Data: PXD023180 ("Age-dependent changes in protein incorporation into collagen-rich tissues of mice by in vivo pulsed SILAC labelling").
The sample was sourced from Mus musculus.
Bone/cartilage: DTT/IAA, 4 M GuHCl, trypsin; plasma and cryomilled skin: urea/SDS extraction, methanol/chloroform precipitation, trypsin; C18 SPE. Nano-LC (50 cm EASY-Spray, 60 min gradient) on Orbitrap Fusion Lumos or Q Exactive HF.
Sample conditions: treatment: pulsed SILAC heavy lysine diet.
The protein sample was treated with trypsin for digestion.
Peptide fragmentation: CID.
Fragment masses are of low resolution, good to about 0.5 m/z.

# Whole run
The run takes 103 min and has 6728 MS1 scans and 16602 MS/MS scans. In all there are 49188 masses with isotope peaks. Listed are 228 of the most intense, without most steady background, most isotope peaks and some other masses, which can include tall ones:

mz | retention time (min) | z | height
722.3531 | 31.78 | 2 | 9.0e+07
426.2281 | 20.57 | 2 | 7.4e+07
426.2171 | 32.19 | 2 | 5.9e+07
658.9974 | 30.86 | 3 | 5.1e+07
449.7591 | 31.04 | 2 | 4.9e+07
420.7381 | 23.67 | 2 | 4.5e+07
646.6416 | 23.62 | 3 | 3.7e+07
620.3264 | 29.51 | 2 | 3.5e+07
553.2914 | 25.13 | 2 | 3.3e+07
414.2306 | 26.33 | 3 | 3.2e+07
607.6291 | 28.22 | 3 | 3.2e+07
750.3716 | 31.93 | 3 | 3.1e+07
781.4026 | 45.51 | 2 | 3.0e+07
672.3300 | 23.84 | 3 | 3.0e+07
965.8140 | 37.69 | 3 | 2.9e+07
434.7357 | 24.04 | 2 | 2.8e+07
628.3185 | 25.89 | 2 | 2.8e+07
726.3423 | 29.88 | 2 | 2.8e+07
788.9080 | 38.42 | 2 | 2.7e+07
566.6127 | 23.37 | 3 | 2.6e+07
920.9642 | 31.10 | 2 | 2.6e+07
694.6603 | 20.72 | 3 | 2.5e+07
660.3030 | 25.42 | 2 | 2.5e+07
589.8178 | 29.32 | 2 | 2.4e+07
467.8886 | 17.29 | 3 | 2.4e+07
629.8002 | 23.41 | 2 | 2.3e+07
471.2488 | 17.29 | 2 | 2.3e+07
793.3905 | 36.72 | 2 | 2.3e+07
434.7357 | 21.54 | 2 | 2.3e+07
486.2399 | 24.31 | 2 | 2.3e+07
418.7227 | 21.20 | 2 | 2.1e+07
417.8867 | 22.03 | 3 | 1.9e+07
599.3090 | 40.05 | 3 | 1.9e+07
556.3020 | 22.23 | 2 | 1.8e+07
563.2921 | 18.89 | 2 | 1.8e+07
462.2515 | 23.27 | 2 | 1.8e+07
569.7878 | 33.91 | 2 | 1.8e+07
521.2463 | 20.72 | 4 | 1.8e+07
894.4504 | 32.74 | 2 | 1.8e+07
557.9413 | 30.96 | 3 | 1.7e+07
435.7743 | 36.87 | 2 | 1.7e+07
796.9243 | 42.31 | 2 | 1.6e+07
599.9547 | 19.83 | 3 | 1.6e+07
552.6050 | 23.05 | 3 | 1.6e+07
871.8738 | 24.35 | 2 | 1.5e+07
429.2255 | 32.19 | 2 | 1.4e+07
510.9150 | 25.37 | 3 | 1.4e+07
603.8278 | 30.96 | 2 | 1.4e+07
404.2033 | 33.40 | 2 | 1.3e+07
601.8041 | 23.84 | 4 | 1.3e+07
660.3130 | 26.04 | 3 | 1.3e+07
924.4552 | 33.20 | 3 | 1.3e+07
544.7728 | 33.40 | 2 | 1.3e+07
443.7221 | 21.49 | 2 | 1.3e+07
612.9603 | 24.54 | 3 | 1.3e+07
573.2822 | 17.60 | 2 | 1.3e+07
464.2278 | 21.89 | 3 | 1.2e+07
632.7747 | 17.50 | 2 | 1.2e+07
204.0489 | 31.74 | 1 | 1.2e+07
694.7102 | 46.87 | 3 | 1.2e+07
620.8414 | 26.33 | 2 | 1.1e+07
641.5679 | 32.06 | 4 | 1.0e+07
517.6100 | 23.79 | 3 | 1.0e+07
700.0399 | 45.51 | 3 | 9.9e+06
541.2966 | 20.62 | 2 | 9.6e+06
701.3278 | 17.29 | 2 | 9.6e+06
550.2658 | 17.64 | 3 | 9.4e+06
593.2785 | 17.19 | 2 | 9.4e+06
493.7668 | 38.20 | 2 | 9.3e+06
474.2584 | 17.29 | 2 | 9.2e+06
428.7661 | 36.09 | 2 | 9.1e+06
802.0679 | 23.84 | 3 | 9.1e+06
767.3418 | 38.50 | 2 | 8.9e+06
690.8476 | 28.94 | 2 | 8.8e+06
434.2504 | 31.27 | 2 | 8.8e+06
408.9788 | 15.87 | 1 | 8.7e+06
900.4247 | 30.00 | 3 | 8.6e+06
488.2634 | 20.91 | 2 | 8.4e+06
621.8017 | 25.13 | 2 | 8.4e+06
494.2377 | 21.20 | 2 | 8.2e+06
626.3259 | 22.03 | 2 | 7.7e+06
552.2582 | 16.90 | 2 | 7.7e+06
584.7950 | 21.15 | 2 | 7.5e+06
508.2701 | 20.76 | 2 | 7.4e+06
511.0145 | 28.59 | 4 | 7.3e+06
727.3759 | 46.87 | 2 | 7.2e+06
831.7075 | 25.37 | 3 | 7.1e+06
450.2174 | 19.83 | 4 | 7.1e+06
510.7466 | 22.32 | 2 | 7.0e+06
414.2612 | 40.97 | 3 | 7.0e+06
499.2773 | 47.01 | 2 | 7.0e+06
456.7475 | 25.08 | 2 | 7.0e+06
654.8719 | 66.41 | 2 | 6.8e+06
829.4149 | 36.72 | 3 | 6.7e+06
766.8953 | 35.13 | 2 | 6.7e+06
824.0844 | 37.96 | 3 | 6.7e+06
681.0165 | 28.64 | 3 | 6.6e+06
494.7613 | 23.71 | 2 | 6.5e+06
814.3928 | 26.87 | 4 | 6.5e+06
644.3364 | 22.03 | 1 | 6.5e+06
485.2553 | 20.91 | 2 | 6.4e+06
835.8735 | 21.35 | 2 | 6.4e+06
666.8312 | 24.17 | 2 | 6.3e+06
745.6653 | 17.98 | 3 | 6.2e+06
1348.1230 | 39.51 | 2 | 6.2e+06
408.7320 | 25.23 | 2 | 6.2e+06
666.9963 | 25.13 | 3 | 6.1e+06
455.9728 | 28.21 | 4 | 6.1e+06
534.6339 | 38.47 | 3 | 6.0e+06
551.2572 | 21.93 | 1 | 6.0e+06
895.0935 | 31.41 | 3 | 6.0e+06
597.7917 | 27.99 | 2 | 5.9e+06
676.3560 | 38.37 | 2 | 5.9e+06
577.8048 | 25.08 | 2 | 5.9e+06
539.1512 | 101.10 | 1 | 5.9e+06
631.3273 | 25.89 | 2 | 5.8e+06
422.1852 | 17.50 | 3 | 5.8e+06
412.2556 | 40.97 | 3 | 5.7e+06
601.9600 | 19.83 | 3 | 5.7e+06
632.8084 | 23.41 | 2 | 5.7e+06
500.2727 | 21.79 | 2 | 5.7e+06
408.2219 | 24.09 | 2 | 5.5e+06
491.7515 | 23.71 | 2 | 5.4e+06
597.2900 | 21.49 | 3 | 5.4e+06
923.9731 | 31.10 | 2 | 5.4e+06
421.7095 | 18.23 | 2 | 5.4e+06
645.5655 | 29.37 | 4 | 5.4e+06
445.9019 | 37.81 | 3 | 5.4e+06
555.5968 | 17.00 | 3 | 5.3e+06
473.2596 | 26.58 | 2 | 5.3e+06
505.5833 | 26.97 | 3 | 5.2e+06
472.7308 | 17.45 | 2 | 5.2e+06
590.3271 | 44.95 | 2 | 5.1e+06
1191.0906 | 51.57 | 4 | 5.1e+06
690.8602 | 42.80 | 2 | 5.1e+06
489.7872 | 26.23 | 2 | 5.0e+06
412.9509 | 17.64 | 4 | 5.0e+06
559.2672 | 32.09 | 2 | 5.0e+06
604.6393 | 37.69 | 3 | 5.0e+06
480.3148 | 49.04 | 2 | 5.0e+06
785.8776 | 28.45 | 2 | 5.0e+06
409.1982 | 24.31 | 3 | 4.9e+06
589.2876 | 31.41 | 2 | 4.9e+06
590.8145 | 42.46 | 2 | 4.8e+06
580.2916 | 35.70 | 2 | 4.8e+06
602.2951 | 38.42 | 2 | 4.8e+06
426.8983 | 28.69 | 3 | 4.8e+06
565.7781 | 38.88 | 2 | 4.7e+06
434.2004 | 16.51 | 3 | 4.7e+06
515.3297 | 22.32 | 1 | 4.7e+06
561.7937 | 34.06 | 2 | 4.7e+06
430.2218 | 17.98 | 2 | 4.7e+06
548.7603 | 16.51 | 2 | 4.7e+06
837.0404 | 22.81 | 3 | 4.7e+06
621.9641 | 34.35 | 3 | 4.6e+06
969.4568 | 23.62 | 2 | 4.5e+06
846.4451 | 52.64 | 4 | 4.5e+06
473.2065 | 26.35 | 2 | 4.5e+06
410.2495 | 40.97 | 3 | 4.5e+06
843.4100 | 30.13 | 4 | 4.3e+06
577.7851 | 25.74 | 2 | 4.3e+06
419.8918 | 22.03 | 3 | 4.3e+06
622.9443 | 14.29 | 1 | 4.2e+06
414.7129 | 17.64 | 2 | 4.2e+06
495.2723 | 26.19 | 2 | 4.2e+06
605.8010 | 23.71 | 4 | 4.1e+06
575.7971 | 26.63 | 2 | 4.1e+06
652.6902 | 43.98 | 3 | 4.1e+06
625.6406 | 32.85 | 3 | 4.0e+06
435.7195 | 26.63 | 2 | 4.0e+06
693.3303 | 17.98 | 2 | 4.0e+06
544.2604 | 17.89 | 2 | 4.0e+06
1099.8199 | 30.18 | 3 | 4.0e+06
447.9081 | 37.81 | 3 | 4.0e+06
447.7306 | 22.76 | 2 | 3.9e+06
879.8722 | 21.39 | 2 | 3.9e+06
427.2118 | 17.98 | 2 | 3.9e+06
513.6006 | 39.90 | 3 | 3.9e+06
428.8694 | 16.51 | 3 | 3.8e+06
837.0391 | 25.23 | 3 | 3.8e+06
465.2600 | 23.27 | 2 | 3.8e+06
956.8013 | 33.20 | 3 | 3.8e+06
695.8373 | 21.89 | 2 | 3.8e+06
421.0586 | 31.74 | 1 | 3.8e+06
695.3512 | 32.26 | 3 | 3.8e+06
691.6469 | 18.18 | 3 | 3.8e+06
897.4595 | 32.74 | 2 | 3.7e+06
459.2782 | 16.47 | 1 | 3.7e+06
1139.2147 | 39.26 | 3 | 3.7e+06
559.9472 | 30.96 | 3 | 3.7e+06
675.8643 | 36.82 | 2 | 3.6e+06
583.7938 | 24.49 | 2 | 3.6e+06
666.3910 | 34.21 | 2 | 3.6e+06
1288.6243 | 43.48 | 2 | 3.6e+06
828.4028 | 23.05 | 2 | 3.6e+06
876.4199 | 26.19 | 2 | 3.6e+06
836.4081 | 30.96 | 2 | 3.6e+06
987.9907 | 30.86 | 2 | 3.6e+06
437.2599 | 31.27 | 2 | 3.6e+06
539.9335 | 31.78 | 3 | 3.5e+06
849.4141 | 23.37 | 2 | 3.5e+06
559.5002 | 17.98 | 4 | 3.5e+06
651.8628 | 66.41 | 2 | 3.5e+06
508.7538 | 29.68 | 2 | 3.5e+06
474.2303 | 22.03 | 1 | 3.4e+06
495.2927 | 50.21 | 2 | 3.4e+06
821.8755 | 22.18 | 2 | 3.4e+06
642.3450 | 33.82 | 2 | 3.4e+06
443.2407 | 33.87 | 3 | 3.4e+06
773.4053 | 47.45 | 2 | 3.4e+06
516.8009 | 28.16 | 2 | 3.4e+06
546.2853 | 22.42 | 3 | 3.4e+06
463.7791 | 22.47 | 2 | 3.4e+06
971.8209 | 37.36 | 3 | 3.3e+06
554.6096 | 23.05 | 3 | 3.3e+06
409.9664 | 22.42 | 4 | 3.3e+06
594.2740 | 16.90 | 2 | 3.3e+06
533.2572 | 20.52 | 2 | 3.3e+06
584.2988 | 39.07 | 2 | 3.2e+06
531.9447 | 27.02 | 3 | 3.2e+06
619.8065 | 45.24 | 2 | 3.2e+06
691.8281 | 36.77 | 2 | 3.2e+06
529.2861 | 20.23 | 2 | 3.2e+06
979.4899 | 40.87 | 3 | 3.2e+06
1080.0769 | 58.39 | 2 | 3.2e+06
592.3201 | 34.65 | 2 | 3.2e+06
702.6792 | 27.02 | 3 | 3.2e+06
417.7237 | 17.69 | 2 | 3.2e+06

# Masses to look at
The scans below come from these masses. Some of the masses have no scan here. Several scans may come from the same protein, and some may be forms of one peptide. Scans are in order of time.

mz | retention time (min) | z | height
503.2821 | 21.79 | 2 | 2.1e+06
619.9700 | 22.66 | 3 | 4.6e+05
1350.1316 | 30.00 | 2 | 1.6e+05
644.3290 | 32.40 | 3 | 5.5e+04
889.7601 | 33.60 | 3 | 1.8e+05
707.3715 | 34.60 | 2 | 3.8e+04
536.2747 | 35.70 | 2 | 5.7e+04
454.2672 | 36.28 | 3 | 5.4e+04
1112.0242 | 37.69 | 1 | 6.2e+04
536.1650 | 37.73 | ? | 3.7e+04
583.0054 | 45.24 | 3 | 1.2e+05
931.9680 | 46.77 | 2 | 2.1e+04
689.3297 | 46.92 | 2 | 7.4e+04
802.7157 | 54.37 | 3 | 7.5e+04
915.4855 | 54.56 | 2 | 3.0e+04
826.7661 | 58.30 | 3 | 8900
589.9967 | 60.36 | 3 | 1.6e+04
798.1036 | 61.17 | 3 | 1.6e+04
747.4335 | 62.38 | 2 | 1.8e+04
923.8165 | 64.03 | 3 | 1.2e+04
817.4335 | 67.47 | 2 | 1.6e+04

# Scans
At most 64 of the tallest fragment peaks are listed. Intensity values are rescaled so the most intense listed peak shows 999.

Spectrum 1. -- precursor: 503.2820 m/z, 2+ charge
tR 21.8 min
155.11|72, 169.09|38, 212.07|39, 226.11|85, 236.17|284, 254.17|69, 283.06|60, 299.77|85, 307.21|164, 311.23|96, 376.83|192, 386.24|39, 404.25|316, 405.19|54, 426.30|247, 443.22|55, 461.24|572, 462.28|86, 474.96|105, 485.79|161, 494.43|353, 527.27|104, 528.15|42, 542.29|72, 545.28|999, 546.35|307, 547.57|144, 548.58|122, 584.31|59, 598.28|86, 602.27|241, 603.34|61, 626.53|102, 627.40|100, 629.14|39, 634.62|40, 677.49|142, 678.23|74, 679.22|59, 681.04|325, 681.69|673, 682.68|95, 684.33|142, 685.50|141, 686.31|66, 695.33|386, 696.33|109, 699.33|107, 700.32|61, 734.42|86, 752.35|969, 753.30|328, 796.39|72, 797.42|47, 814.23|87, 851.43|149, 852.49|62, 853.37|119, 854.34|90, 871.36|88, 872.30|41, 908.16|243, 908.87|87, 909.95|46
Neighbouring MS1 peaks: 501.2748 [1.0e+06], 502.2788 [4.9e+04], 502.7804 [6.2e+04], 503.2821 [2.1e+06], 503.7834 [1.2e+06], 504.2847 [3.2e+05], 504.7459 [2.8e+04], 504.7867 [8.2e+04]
Peak identities:
- y3, 307.21
- y4, 404.25
- y5, 461.24
- y6, 598.28
- y6++, 299.77
- y7, 695.33
- y8, 752.35
- y8++, 376.83
- y9, 851.43
- y9++, 426.30
- y10++, 474.96
- b2, 155.11
- b3, 254.17
- b4, 311.23
- b6, 545.28
- b7, 602.27
- b8, 699.33
- b9, 796.39
- b10, 853.37
- y4-H2O, 386.24
- y5-H2O, 443.22
- y7-NH3, 678.23
- b3-H2O, 236.17
- b6-H2O, 527.27
- b7-H2O, 584.31
- a3, 226.11
- a4, 283.06
- prec-H2O++, 494.43
- y4 M+1, 405.19
- y5 M+1, 462.28
- b6-H2O M+1, 528.15
- b6 M+1, 546.35
- b7 M+1, 603.34
- y7 M+1, 696.33
- b8 M+1, 700.32
- y8 M+1, 753.30
- b9 M+1, 797.42
- y9 M+1, 852.49
Best candidate: GPVGPHGPPGK(+6) (confidence 0.99)
Source protein: Collagen alpha-1(III) chain (Col3a1, P08121)

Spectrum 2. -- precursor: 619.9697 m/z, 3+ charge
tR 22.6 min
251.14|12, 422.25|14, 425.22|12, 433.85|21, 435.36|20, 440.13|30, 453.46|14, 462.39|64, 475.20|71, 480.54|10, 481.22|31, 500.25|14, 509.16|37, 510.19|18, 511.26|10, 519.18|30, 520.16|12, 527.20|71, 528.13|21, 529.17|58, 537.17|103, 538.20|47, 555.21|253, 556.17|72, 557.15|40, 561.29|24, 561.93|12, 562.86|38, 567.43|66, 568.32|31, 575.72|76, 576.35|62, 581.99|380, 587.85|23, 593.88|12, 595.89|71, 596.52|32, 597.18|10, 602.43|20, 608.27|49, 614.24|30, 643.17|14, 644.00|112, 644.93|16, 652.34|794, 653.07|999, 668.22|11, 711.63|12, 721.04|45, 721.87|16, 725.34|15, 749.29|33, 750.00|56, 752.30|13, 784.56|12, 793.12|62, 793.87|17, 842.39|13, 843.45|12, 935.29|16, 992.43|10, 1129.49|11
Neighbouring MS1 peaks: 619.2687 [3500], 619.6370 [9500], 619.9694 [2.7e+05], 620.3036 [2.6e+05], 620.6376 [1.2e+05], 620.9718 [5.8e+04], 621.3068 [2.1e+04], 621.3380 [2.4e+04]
Peak identities:
- y8++, 433.85
- y9++, 462.39
- y11++, 567.43
- y12++, 595.89
- y13++, 652.34
- y14++, 721.04
- y15++, 749.29
- y16++, 793.12
- y18+++, 581.99
- b6, 555.21
- y13-NH3++, 644.00
- b6-H2O, 537.17
- a6, 527.20
- b6-H2O M+1, 538.20
- b6 M+1, 556.17
Best candidate: DGTSGHP(ox)GPIGPP(ox)GPRGNR (confidence 0.65); alternatively DGTSGHP(ox)GPIGPPGP(ox)RGNR (confidence 0.10)
The fragments leave the site open.
Source protein: Collagen alpha-1(III) chain (Col3a1, P08121), if the peptide is right

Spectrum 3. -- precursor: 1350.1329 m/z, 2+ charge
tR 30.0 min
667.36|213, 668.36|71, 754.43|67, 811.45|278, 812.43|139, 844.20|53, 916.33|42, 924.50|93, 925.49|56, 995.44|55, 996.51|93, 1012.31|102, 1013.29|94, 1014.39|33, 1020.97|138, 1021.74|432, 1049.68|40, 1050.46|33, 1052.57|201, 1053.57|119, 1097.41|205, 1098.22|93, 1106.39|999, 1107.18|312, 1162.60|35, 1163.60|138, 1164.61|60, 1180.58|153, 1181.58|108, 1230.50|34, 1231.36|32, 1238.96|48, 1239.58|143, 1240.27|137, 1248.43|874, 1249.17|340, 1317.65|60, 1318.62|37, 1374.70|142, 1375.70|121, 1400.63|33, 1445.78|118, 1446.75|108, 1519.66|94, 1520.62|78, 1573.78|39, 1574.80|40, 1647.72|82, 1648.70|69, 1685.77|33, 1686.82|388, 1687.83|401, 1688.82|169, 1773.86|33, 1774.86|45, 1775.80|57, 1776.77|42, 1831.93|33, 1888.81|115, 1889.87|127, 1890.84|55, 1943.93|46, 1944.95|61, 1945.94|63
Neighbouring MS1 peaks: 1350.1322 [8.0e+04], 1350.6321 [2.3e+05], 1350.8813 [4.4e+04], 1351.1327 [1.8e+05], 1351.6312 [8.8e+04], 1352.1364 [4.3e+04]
Peak identities:
- y7, 667.36
- y8, 754.43
- y9, 811.45
- y10, 924.50
- y12, 1052.57
- y13, 1180.58
- y14, 1317.65
- y15, 1374.70
- y16, 1445.78
- y18, 1573.78
- y19, 1686.82
- y20, 1773.86
- y22, 1943.93
- y23++, 1020.97
- y24++, 1049.68
- y25++, 1106.39
- y28++, 1248.43
- b17, 1519.66
- b18, 1647.72
- b20, 1775.80
- b21, 1888.81
- y13-H2O, 1162.60
- b11-NH3, 996.51
- y7 M+1, 668.36
- y9 M+1, 812.43
- y10 M+1, 925.49
- y12 M+1, 1053.57
- y13 M+1, 1181.58
- y14 M+1, 1318.62
- y15 M+1, 1375.70
- y16 M+1, 1446.75
- b17 M+1, 1520.62
- y18 M+1, 1574.80
- b18 M+1, 1648.70
- y19 M+1, 1687.83
- y20 M+1, 1774.86
- b20 M+1, 1776.77
- b21 M+1, 1889.87
- y22 M+1, 1944.95
Best candidate: GFP(ox)GNP(ox)GPP(ox)GSP(ox)GAAGHQGAIGSP(ox)GPAGPR (confidence 0.65)
Source protein: Collagen alpha-1(III) chain (Col3a1, P08121), if the peptide is right

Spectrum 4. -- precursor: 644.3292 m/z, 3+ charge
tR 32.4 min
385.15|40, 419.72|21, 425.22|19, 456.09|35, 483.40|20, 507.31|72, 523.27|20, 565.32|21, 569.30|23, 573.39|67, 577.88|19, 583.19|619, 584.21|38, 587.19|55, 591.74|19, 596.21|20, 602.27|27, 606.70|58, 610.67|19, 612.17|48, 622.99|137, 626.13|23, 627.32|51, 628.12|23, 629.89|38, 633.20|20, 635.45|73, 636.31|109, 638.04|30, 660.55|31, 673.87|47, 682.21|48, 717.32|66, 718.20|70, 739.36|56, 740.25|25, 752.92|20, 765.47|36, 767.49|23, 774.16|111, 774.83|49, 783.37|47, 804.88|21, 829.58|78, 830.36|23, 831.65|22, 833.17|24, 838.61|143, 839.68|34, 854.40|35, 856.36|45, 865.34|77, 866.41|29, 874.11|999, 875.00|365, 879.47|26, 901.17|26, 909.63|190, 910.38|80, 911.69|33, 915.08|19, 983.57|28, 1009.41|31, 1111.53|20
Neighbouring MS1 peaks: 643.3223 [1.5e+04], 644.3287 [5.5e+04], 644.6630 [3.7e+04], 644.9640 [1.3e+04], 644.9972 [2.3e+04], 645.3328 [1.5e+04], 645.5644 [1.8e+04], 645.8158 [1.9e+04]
Peak identities:
- y12++, 717.32
- y13++, 774.16
- y14++, 838.61
- y15++, 874.11
- y15+++, 583.19
- y16++, 909.63
- b4, 385.15
Best candidate: LAAELNHVQEAMEGYKK (confidence 0.99)
Source protein: Keratin, type II cuticular Hb5 (Krt85, Q9Z2T6) (or a close relative)

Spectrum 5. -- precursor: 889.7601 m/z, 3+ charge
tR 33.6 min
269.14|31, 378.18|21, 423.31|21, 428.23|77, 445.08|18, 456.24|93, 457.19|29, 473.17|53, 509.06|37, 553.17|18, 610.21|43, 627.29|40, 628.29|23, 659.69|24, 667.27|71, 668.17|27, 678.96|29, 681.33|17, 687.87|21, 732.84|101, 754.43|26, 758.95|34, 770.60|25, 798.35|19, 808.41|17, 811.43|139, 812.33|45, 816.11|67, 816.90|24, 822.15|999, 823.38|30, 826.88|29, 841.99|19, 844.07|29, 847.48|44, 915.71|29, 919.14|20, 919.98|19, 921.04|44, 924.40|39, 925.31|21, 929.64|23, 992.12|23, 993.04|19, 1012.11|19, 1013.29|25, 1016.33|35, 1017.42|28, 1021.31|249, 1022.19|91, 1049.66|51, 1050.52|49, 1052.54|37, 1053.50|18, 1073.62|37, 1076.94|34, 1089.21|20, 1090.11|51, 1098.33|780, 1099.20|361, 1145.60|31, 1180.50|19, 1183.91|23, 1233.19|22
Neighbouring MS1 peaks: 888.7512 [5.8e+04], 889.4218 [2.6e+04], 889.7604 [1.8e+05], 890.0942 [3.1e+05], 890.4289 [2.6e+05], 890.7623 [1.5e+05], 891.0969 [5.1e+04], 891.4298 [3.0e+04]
Peak identities:
- y8, 754.43
- y9, 811.43
- y10, 924.40
- y12, 1052.54
- y15++, 687.87
- y17++, 758.95
- y19++, 844.07
- y23++, 1021.31
- y24++, 1049.66
- y25++, 1098.33
- y25+++, 732.84
- y28+++, 822.15
- b5, 473.17
- b7, 627.29
- b5-NH3, 456.24
- b7-NH3, 610.21
- b5-NH3 M+1, 457.19
- y9 M+1, 812.33
- y10 M+1, 925.31
- y12 M+1, 1053.50
Best candidate: GFPGNPGPP(ox)GSP(ox)GAAGHQGAIGSP(ox)GPAGPR (confidence 0.65)
Source protein: Collagen alpha-1(III) chain (Col3a1, P08121), if the peptide is right

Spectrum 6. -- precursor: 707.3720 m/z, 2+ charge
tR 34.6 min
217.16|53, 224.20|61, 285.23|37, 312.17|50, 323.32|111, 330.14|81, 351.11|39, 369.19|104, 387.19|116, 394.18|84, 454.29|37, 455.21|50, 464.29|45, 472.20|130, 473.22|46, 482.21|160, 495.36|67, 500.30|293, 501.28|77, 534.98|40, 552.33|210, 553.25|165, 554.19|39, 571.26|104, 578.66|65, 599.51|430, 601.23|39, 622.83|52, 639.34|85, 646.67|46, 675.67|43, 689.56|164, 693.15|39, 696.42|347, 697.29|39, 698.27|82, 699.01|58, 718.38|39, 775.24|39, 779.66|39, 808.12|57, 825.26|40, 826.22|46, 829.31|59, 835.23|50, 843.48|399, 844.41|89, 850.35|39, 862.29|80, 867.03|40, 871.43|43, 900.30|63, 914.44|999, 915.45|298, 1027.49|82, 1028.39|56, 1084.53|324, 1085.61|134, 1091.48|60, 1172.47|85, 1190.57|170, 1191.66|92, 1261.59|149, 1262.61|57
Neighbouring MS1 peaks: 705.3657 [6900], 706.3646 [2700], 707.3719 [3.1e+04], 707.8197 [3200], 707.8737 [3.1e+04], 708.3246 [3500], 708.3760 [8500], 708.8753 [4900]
Peak identities:
- y2, 224.20
- y3, 323.32
- y4, 394.18
- y5, 495.36
- y6, 552.33
- y7, 639.34
- y8, 696.42
- y9, 843.48
- y10, 914.44
- y11, 1027.49
- y12, 1084.53
- y13++, 599.51
- b2, 217.16
- b3, 330.14
- b4, 387.19
- b5, 500.30
- b6, 571.26
- b7, 718.38
- b8, 775.24
- b9, 862.29
- b12, 1091.48
- b13, 1190.57
- b14, 1261.59
- b3-H2O, 312.17
- b4-H2O, 369.19
- b5-H2O, 482.21
- b13-H2O, 1172.47
- a5, 472.20
- prec-H2O++, 698.27
- b5 M+1, 501.28
- y8 M+1, 697.29
- y10 M+1, 915.45
- y11 M+1, 1028.39
- y12 M+1, 1085.61
- b13 M+1, 1191.66
- b14 M+1, 1262.61
Best candidate: SEIGIAM(ox)GSGTAVAK(+6) (confidence 0.99)
Source protein: Sarcoplasmic/endoplasmic reticulum calcium ATPase 2 (Atp2a2, O55143)

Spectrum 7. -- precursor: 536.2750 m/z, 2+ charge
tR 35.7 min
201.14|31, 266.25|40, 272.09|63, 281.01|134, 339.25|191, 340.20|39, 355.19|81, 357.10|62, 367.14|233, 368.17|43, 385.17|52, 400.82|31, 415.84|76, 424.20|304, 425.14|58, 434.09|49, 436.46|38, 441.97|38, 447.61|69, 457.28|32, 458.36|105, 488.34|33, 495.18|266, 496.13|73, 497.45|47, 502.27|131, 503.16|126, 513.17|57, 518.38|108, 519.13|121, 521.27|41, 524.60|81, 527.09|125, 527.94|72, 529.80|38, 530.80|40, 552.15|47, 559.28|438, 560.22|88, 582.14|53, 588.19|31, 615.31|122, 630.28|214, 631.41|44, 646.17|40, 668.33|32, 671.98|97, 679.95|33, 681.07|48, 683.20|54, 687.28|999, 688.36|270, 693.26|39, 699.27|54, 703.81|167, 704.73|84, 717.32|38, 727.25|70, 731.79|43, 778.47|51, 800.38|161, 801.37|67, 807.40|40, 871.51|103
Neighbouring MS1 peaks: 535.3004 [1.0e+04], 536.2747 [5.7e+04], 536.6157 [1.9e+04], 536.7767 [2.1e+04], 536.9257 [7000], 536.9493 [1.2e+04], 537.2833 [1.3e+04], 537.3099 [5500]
Peak identities:
- y3, 355.19
- y4, 502.27
- y5, 559.28
- y6, 630.28
- y7, 687.28
- y8, 800.38
- y9, 871.51
- b2, 201.14
- b3, 272.09
- b4, 385.17
- b6, 513.17
- b8, 717.32
- b4-H2O, 367.14
- b5-H2O, 424.20
- b6-H2O, 495.18
- b8-H2O, 699.27
- prec-H2O++, 527.09
- b4-H2O M+1, 368.17
- b5-H2O M+1, 425.14
- b6-H2O M+1, 496.13
- y5 M+1, 560.22
- y6 M+1, 631.41
- y7 M+1, 688.36
- y8 M+1, 801.37
Best candidate: EAALGAGFSDK(+6) (confidence 0.99)
Source protein: Trifunctional enzyme subunit beta, mitochondrial (Hadhb, Q99JY0)

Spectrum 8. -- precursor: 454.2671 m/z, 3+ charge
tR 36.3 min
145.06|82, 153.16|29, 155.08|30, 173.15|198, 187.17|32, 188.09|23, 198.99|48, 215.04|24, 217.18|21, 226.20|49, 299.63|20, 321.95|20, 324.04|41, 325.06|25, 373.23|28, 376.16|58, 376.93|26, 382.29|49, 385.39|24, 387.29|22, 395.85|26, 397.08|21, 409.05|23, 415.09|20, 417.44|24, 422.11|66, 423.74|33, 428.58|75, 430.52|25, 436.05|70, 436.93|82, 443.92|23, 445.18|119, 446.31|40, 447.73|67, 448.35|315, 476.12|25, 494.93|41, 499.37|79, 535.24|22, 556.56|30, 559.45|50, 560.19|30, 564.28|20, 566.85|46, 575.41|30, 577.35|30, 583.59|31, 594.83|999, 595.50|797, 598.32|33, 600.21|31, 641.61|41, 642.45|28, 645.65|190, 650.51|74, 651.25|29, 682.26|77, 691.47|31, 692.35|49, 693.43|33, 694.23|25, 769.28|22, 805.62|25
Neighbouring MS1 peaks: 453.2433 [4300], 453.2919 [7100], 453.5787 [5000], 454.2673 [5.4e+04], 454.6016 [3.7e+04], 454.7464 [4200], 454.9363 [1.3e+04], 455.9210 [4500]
Peak identities:
- y1, 153.16
- y4, 499.37
- y10++, 594.83
- y11++, 645.65
- b2, 173.15
- a2, 145.06
- prec-H2O+++, 448.35
Best candidate: ATAENEFVVLK(+6)K(+6) (confidence 0.99)
Source protein: Keratin, type II cuticular Hb5 (Krt85, Q9Z2T6) (or a close relative)

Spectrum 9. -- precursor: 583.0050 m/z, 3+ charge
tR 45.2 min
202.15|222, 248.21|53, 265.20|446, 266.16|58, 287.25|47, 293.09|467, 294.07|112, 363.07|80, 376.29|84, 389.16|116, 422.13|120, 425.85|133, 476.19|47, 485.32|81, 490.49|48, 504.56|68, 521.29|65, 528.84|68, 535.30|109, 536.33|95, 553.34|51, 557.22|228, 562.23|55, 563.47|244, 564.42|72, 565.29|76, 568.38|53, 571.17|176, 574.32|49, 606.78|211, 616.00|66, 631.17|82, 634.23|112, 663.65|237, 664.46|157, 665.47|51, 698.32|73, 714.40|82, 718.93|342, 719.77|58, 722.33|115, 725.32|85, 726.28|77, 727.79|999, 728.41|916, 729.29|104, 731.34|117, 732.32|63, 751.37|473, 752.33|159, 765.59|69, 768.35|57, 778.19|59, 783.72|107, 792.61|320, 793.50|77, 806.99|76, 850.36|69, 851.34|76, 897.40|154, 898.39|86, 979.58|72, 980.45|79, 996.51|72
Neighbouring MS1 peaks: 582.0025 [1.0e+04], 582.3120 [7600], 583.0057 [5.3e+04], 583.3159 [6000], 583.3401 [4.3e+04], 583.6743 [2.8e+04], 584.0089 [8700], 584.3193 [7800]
Peak identities:
- y2, 287.25
- y4, 563.47
- y5, 664.46
- y6, 751.37
- y6++, 376.29
- y7++, 425.85
- y8, 979.58
- y9++, 557.22
- y10++, 606.78
- y11++, 663.65
- y12++, 727.79
- y13++, 792.61
- b2, 293.09
- b3, 422.13
- b4, 535.30
- b5, 634.23
- b6, 768.35
- b7, 897.40
- b8, 996.51
- b12++, 731.34
- y12-H2O++, 718.93
- a2, 265.20
- b12-NH3++ or b12-H2O++, 722.33
- y4 M+1, 564.42
- y5 M+1, 665.47
- y6 M+1, 752.33
- b7 M+1, 898.39
Best candidate: YEEIVK(+6)EVSTYIK(+6)K(+6) (confidence 0.99)
Source protein: Elongation factor 1-alpha 1 (Eef1a1, P10126)

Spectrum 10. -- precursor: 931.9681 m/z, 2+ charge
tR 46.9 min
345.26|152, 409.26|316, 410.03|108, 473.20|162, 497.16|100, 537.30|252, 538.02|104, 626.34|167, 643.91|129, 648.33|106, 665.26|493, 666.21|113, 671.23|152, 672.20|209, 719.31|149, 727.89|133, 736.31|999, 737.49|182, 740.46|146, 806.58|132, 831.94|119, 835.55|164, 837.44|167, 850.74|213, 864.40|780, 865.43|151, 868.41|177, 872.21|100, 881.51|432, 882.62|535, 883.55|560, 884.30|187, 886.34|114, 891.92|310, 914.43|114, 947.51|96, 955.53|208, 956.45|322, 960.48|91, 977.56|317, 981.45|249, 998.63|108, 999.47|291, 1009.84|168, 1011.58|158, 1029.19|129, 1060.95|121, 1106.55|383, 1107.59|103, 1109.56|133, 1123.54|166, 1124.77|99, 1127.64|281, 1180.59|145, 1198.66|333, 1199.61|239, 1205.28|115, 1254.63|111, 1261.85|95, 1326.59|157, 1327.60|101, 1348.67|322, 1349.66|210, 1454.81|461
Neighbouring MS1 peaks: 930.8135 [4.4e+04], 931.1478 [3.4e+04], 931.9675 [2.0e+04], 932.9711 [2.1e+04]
Peak identities:
- y3, 409.26
- y4, 537.30
- y5, 665.26
- y6, 736.31
- y7, 864.40
- y8, 977.56
- y9, 1106.55
- y11, 1348.67
- y14++, 831.94
- y15++, 881.51
- b8, 886.34
- b9, 999.47
- b10, 1127.64
- b11, 1198.66
- b12, 1326.59
- b13, 1454.81
- y5-NH3, 648.33
- y6-NH3, 719.31
- y8-NH3, 960.48
- b6-H2O, 626.34
- b7-NH3, 740.46
- b8-H2O, 868.41
- b9-H2O, 981.45
- b10-H2O, 1109.56
- b11-H2O, 1180.59
- y5 M+1, 666.21
- y6 M+1, 737.49
- y7 M+1, 865.43
- y9 M+1, 1107.59
- b11 M+1, 1199.61
- b12 M+1, 1327.60
- y11 M+1, 1349.66
Best candidate: TVNSLEIELQAQQSM(ox)R (confidence 0.99)
Source protein: Keratin, type I cuticular Ha5 (Krt35, Q497I4) (or a close relative)

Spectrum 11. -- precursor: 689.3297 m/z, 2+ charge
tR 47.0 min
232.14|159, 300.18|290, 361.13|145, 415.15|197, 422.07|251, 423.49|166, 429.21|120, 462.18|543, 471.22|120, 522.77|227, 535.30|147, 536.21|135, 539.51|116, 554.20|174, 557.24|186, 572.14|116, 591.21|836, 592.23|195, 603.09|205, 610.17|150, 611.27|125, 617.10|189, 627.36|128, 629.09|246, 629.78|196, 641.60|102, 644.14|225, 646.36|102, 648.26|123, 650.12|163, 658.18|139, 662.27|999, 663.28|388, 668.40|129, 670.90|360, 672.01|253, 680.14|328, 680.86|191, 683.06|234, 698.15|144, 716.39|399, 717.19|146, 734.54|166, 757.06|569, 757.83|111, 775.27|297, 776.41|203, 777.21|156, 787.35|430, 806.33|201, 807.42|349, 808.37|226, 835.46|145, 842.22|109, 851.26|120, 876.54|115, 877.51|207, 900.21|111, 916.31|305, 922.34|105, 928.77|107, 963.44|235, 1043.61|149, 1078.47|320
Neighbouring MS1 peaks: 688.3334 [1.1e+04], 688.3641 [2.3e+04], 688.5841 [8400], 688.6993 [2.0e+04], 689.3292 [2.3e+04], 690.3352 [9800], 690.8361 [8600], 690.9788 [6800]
Peak identities:
- y2, 232.14
- y3, 361.13
- y4, 462.18
- y5, 591.21
- y6, 662.27
- y7, 775.27
- y8, 876.54
- y9, 963.44
- y10, 1078.47
- b3, 300.18
- b4, 415.15
- b7, 716.39
- b8, 787.35
- b9, 916.31
- prec-H2O++, 680.14
- y5 M+1, 592.23
- y6 M+1, 663.28
Best candidate: DALDSTLAETEGR (confidence 0.99)
Source protein: Keratin, type I cuticular Ha5 (Krt35, Q497I4) (or a close relative)

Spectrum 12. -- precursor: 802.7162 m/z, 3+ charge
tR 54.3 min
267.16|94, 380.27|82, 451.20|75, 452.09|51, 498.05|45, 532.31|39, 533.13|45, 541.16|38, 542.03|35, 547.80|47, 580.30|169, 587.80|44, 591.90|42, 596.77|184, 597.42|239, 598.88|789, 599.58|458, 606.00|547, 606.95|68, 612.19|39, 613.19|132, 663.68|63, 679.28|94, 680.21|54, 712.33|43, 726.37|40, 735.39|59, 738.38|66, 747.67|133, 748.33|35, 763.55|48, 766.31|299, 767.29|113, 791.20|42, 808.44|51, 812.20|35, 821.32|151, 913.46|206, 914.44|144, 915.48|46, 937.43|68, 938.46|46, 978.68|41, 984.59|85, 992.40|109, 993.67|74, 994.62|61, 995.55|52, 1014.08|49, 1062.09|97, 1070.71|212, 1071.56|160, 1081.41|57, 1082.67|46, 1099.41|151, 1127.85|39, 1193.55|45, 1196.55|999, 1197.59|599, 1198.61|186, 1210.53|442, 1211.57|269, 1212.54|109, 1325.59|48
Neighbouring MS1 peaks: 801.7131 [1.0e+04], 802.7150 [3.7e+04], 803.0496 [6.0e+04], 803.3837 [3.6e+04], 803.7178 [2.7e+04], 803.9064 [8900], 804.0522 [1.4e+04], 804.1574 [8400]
Peak identities:
- y3, 267.16
- y4, 380.27
- y5, 451.20
- y7, 766.31
- y8, 913.46
- y9, 984.59
- y11, 1196.55
- y11++, 598.88
- y12, 1325.59
- y14++, 735.39
- b6, 679.28
- b7, 808.44
- b8, 937.43
- b10, 1081.41
- b11, 1210.53
- b11++, 606.00
- b14++, 747.67
- b15++, 821.32
- b18++, 1014.08
- b19++, 1070.71
- y7-H2O, 748.33
- y14-H2O++, 726.37
- b11-H2O++, 596.77
- b14-H2O++, 738.38
- y6 or b5, 580.30
- y10 or b20++, 1099.41
- b6 M+1, 680.21
- y7 M+1, 767.29
- y8 M+1, 914.44
- b8 M+1, 938.46
- y11 M+1, 1197.59
- b11 M+1, 1211.57
Best candidate: SQHVQVEEGSEPDAFWEALGGK(+6) (confidence 0.99)
Source protein: Gelsolin (Gsn, P13020)

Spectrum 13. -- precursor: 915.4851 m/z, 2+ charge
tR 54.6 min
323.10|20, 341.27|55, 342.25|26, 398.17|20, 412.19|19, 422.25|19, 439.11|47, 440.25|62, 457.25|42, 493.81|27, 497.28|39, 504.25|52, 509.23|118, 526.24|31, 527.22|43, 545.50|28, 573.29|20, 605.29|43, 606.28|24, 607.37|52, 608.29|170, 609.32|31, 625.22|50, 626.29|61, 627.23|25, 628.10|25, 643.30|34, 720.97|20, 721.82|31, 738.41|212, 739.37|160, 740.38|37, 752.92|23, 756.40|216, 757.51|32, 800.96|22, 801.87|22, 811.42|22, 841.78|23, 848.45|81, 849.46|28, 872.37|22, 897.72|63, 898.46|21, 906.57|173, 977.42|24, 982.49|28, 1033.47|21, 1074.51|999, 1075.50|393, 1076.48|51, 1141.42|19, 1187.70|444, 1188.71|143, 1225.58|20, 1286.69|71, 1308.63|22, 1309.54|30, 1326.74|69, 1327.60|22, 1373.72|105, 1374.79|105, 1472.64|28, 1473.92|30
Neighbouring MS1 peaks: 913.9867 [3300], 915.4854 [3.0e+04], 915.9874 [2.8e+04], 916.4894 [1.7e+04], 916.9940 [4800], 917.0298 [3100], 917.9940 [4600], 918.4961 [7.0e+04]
Peak identities:
- y4, 504.25
- y5, 605.29
- y8, 848.45
- y9, 977.42
- y10, 1074.51
- y11, 1187.70
- y12, 1286.69
- y13, 1373.72
- y15++, 800.96
- b4, 457.25
- b6, 643.30
- b7, 756.40
- b9, 982.49
- b12, 1225.58
- b13, 1326.74
- b3-NH3, 341.27
- b4-NH3, 440.25
- b5-H2O, 526.24
- b5-NH3, 527.22
- b6-NH3, 626.29
- b7-H2O, 738.41
- b13-H2O, 1308.63
- b13-NH3, 1309.54
- prec-H2O++, 906.57
- b6-NH3 M+1, 627.23
- b7 M+1, 757.51
- y8 M+1, 849.46
- y10 M+1, 1075.50
- y11 M+1, 1188.71
- b13 M+1, 1327.60
- y13 M+1, 1374.79
Best candidate: QTQVSVLPEGGETPLFK (confidence 0.99)
Source protein: Gelsolin (Gsn, P13020)

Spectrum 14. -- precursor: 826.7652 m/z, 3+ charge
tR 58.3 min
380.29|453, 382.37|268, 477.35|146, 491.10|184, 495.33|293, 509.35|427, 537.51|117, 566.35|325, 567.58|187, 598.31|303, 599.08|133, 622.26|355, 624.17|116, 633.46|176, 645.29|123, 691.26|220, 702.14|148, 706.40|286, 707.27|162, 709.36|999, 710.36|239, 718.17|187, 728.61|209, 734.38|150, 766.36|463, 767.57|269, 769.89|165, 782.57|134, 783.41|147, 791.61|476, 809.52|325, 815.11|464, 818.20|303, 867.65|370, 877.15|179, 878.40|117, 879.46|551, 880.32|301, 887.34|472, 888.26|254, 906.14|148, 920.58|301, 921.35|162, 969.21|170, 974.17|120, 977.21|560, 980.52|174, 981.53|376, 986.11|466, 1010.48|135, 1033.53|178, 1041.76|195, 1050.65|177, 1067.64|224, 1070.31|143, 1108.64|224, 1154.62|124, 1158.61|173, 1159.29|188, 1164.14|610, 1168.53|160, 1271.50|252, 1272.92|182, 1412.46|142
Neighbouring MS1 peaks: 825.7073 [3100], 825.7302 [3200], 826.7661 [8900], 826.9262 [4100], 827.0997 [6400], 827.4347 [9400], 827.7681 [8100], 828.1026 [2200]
Peak identities:
- y3, 380.29
- y4, 509.35
- y5, 622.26
- y6, 709.36
- y8, 879.46
- y9, 980.52
- y10, 1067.64
- y14++, 734.38
- y19++, 1010.48
- b11, 1168.53
- b13++, 706.40
- b22-H2O++, 1154.62
- y8 M+1, 880.32
Best candidate: TVEEVLGHFGVNESTGLSLEQVK(+6) (confidence 0.99)
Source protein: Sarcoplasmic/endoplasmic reticulum calcium ATPase 2 (Atp2a2, O55143)

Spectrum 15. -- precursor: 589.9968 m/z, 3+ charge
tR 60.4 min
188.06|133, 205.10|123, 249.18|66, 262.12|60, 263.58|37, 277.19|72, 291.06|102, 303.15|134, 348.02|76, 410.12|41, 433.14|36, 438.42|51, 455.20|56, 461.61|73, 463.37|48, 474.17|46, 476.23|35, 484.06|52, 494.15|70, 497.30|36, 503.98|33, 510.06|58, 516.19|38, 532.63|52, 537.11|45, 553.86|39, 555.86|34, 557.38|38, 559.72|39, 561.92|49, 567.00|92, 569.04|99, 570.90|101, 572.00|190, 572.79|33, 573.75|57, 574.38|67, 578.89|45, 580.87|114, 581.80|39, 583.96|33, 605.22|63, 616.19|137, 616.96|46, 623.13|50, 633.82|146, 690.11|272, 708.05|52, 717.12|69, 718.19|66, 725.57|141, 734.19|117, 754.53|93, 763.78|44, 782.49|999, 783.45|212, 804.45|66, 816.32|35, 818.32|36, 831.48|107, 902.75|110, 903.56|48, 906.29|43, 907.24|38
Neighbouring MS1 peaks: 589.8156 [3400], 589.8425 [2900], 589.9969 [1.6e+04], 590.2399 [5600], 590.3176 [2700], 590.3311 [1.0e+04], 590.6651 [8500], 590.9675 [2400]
Peak identities:
- y9++, 567.00
- y10++, 616.19
- y11++, 690.11
- y12++, 725.57
- y14++, 782.49
- b2, 205.10
- b3, 262.12
- b6, 537.11
- a4, 291.06
Best candidate: GM(ox)GGAFVLVLYDEIK(+6)K(+6) (confidence 0.85)
Source protein: ADP/ATP translocase 1 (Slc25a4, P48962) (or a close relative)

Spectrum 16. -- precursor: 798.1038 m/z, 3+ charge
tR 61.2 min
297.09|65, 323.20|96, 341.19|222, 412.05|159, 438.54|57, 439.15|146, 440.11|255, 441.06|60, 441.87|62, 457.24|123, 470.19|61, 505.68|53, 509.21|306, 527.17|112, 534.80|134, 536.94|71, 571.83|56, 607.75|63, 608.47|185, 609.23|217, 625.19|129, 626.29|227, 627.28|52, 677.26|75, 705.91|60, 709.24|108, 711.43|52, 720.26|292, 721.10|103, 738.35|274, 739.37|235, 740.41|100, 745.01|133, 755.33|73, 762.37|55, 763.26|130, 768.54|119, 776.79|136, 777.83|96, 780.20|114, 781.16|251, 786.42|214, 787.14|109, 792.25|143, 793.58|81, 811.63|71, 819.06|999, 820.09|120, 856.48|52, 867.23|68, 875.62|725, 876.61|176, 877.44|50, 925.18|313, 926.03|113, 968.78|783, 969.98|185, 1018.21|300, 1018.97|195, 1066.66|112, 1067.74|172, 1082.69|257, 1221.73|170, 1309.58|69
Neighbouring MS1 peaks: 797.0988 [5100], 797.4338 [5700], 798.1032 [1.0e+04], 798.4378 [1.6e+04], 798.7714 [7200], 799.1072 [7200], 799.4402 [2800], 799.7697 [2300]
Peak identities:
- y5, 709.24
- y6, 856.48
- y8, 1066.66
- y11++, 677.26
- y12++, 705.91
- y14++, 819.06
- y15++, 875.62
- y16++, 925.18
- y17++, 968.78
- y18++, 1018.21
- b4, 457.24
- b3-NH3, 341.19
- b4-H2O, 439.15
- b5-NH3, 527.17
- b6-NH3, 626.29
- b7-H2O, 738.35
- b13-NH3, 1309.58
- prec-H2O+++, 792.25
- b6-NH3 M+1, 627.28
Best candidate: QTQVSVLPEGGETPLFK(+6)QFFK(+6) (confidence 0.99)
Source protein: Gelsolin (Gsn, P13020)

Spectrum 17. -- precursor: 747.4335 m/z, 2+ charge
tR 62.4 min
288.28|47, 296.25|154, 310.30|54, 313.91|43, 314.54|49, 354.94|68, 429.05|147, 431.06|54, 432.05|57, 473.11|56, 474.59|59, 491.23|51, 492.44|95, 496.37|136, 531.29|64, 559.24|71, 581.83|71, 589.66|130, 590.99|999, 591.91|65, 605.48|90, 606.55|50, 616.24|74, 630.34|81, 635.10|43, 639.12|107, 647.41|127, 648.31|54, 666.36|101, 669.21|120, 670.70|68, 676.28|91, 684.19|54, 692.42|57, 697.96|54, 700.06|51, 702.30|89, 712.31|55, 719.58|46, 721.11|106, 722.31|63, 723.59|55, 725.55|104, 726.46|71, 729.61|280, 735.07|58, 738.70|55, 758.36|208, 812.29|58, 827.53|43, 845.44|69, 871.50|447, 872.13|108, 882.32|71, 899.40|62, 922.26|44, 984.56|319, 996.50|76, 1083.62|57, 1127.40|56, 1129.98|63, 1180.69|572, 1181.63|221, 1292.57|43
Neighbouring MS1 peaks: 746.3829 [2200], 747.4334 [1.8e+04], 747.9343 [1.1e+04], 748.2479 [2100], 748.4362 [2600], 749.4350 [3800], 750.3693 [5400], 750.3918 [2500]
Peak identities:
- y4, 496.37
- y6, 758.36
- y7, 871.50
- y8, 984.56
- y9, 1083.62
- y10, 1180.69
- y10++, 590.99
- y11++, 647.41
- b3-H2O, 296.25
- b5-H2O, 492.44
- b6-H2O, 605.48
- y10 M+1, 1181.63
Best candidate: ISLPVILM(ox)DETLK(+6) (confidence 0.99)
Source protein: Sarcoplasmic/endoplasmic reticulum calcium ATPase 2 (Atp2a2, O55143)

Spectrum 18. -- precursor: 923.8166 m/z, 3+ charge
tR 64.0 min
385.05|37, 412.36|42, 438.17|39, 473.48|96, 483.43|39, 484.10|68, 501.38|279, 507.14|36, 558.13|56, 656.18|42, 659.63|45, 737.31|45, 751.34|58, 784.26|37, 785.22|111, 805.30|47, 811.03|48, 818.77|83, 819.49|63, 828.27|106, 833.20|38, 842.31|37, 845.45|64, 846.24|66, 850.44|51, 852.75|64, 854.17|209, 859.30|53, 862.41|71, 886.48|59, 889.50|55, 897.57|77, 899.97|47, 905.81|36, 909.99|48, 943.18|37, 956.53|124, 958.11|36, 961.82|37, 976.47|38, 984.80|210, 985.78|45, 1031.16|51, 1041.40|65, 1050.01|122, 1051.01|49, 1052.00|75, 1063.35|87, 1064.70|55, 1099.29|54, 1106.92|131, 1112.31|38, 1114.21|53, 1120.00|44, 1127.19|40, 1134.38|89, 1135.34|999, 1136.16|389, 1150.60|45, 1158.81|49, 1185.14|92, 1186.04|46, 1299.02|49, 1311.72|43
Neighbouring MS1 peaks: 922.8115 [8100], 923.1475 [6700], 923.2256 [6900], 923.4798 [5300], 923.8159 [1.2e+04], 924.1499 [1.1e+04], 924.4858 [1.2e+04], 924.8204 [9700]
Peak identities:
- y11, 1311.72
- y14++, 818.77
- y15++, 854.17
- y17++, 956.53
- y18++, 984.80
- y20++, 1106.92
- y21++, 1135.34
- y23+++, 828.27
- b5, 501.38
- b6, 558.13
- b9, 859.30
- b11, 1063.35
- b12, 1134.38
- b4-NH3, 385.05
- b5-NH3, 484.10
- b8-NH3, 785.22
Best candidate: DATNVGDEGGFAPNILENK(+6)EALELLK(+6) (confidence 0.90)
Source protein: Alpha-enolase (Eno1, P17182)

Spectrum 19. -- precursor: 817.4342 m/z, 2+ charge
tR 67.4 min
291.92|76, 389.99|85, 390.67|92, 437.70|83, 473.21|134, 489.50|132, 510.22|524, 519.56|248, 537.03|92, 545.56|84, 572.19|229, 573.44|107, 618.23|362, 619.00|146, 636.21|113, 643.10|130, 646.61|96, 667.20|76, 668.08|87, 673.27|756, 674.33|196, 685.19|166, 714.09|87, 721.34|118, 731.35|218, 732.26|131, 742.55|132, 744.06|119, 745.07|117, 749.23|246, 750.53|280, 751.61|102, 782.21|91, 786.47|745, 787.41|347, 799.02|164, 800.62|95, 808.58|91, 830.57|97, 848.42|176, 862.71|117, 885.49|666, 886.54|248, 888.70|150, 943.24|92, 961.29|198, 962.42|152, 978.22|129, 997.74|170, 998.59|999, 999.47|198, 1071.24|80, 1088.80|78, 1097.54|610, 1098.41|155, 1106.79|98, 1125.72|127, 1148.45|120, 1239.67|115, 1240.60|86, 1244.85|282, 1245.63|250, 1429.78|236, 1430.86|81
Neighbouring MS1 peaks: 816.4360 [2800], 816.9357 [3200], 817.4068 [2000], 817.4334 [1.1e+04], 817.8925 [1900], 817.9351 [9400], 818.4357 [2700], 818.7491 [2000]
Peak identities:
- y4, 510.22
- y5, 673.27
- y6, 786.47
- y7, 885.49
- y8, 998.59
- y9, 1097.54
- y10, 1244.85
- y13, 1429.78
- b5, 389.99
- b6, 537.03
- b7, 636.21
- b8, 749.23
- b9, 848.42
- b12, 1239.67
- b7-H2O, 618.23
- b8-H2O, 731.35
- prec-H2O++, 808.58
- y5 M+1, 674.33
- b8-H2O M+1, 732.26
- y6 M+1, 787.41
- y7 M+1, 886.54
- y8 M+1, 999.47
- y9 M+1, 1098.41
- b12 M+1, 1240.60
- y13 M+1, 1430.86
Best candidate: GM(ox)GGAFVLVLYDEIK(+6) (confidence 0.99)
Source protein: ADP/ATP translocase 1 (Slc25a4, P48962) (or a close relative)

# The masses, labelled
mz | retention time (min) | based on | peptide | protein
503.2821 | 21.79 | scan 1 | GPVGPHGPPGK(+6) | Col3a1
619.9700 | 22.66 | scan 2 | DGTSGHP(ox)GPIGPP(ox)GPRGNR (uncertain) | Col3a1, if the peptide is right
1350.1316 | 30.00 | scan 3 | GFP(ox)GNP(ox)GPP(ox)GSP(ox)GAAGHQGAIGSP(ox)GPAGPR (uncertain) | Col3a1, if the peptide is right
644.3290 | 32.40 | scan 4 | LAAELNHVQEAMEGYKK | Krt85 (or a close relative)
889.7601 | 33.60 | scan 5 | GFPGNPGPP(ox)GSP(ox)GAAGHQGAIGSP(ox)GPAGPR (uncertain) | Col3a1, if the peptide is right
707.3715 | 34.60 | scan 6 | SEIGIAM(ox)GSGTAVAK(+6) | Atp2a2
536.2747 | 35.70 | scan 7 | EAALGAGFSDK(+6) | Hadhb
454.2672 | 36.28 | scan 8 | ATAENEFVVLK(+6)K(+6) | Krt85 (or a close relative)
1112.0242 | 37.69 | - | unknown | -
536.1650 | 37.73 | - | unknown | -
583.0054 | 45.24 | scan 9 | YEEIVK(+6)EVSTYIK(+6)K(+6) | Eef1a1
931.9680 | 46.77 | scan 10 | TVNSLEIELQAQQSM(ox)R | Krt35 (or a close relative)
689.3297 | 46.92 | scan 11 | DALDSTLAETEGR | Krt35 (or a close relative)
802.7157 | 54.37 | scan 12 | SQHVQVEEGSEPDAFWEALGGK(+6) | Gsn
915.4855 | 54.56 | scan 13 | QTQVSVLPEGGETPLFK | Gsn
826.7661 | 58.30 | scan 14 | TVEEVLGHFGVNESTGLSLEQVK(+6) | Atp2a2
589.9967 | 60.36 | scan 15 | GM(ox)GGAFVLVLYDEIK(+6)K(+6) | Slc25a4 (or a close relative)
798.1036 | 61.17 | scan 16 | QTQVSVLPEGGETPLFK(+6)QFFK(+6) | Gsn
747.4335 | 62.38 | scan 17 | ISLPVILM(ox)DETLK(+6) | Atp2a2
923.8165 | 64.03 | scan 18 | DATNVGDEGGFAPNILENK(+6)EALELLK(+6) | Eno1
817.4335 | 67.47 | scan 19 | GM(ox)GGAFVLVLYDEIK(+6) | Slc25a4 (or a close relative)

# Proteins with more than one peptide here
- Scans 4 and 8: 2 peptides of Keratin, type II cuticular Hb5 (Krt85, Q9Z2T6). These scans cover residues 193-209 and 219-230 of its 507 residues.
- Scans 6, 14 and 17: 3 peptides of Sarcoplasmic/endoplasmic reticulum calcium ATPase 2 (Atp2a2, O55143). These scans cover residues 8-30, 713-727 and 972-984 of its 1044 residues.
- Scans 10 and 11: 2 peptides of Keratin, type I cuticular Ha5 (Krt35, Q497I4). These scans cover residues 319-347 of its 455 residues. 1 of the peptides could also come from a close relative.
- Scans 12, 13 and 16: 3 peptides of Gelsolin (Gsn, P13020). These scans cover residues 372-392 and 625-646 of its 780 residues.
- Scans 15 and 19: 2 peptides of ADP/ATP translocase 1 (Slc25a4, P48962). These scans cover residues 281-296 of its 298 residues. Each could also come from a close relative.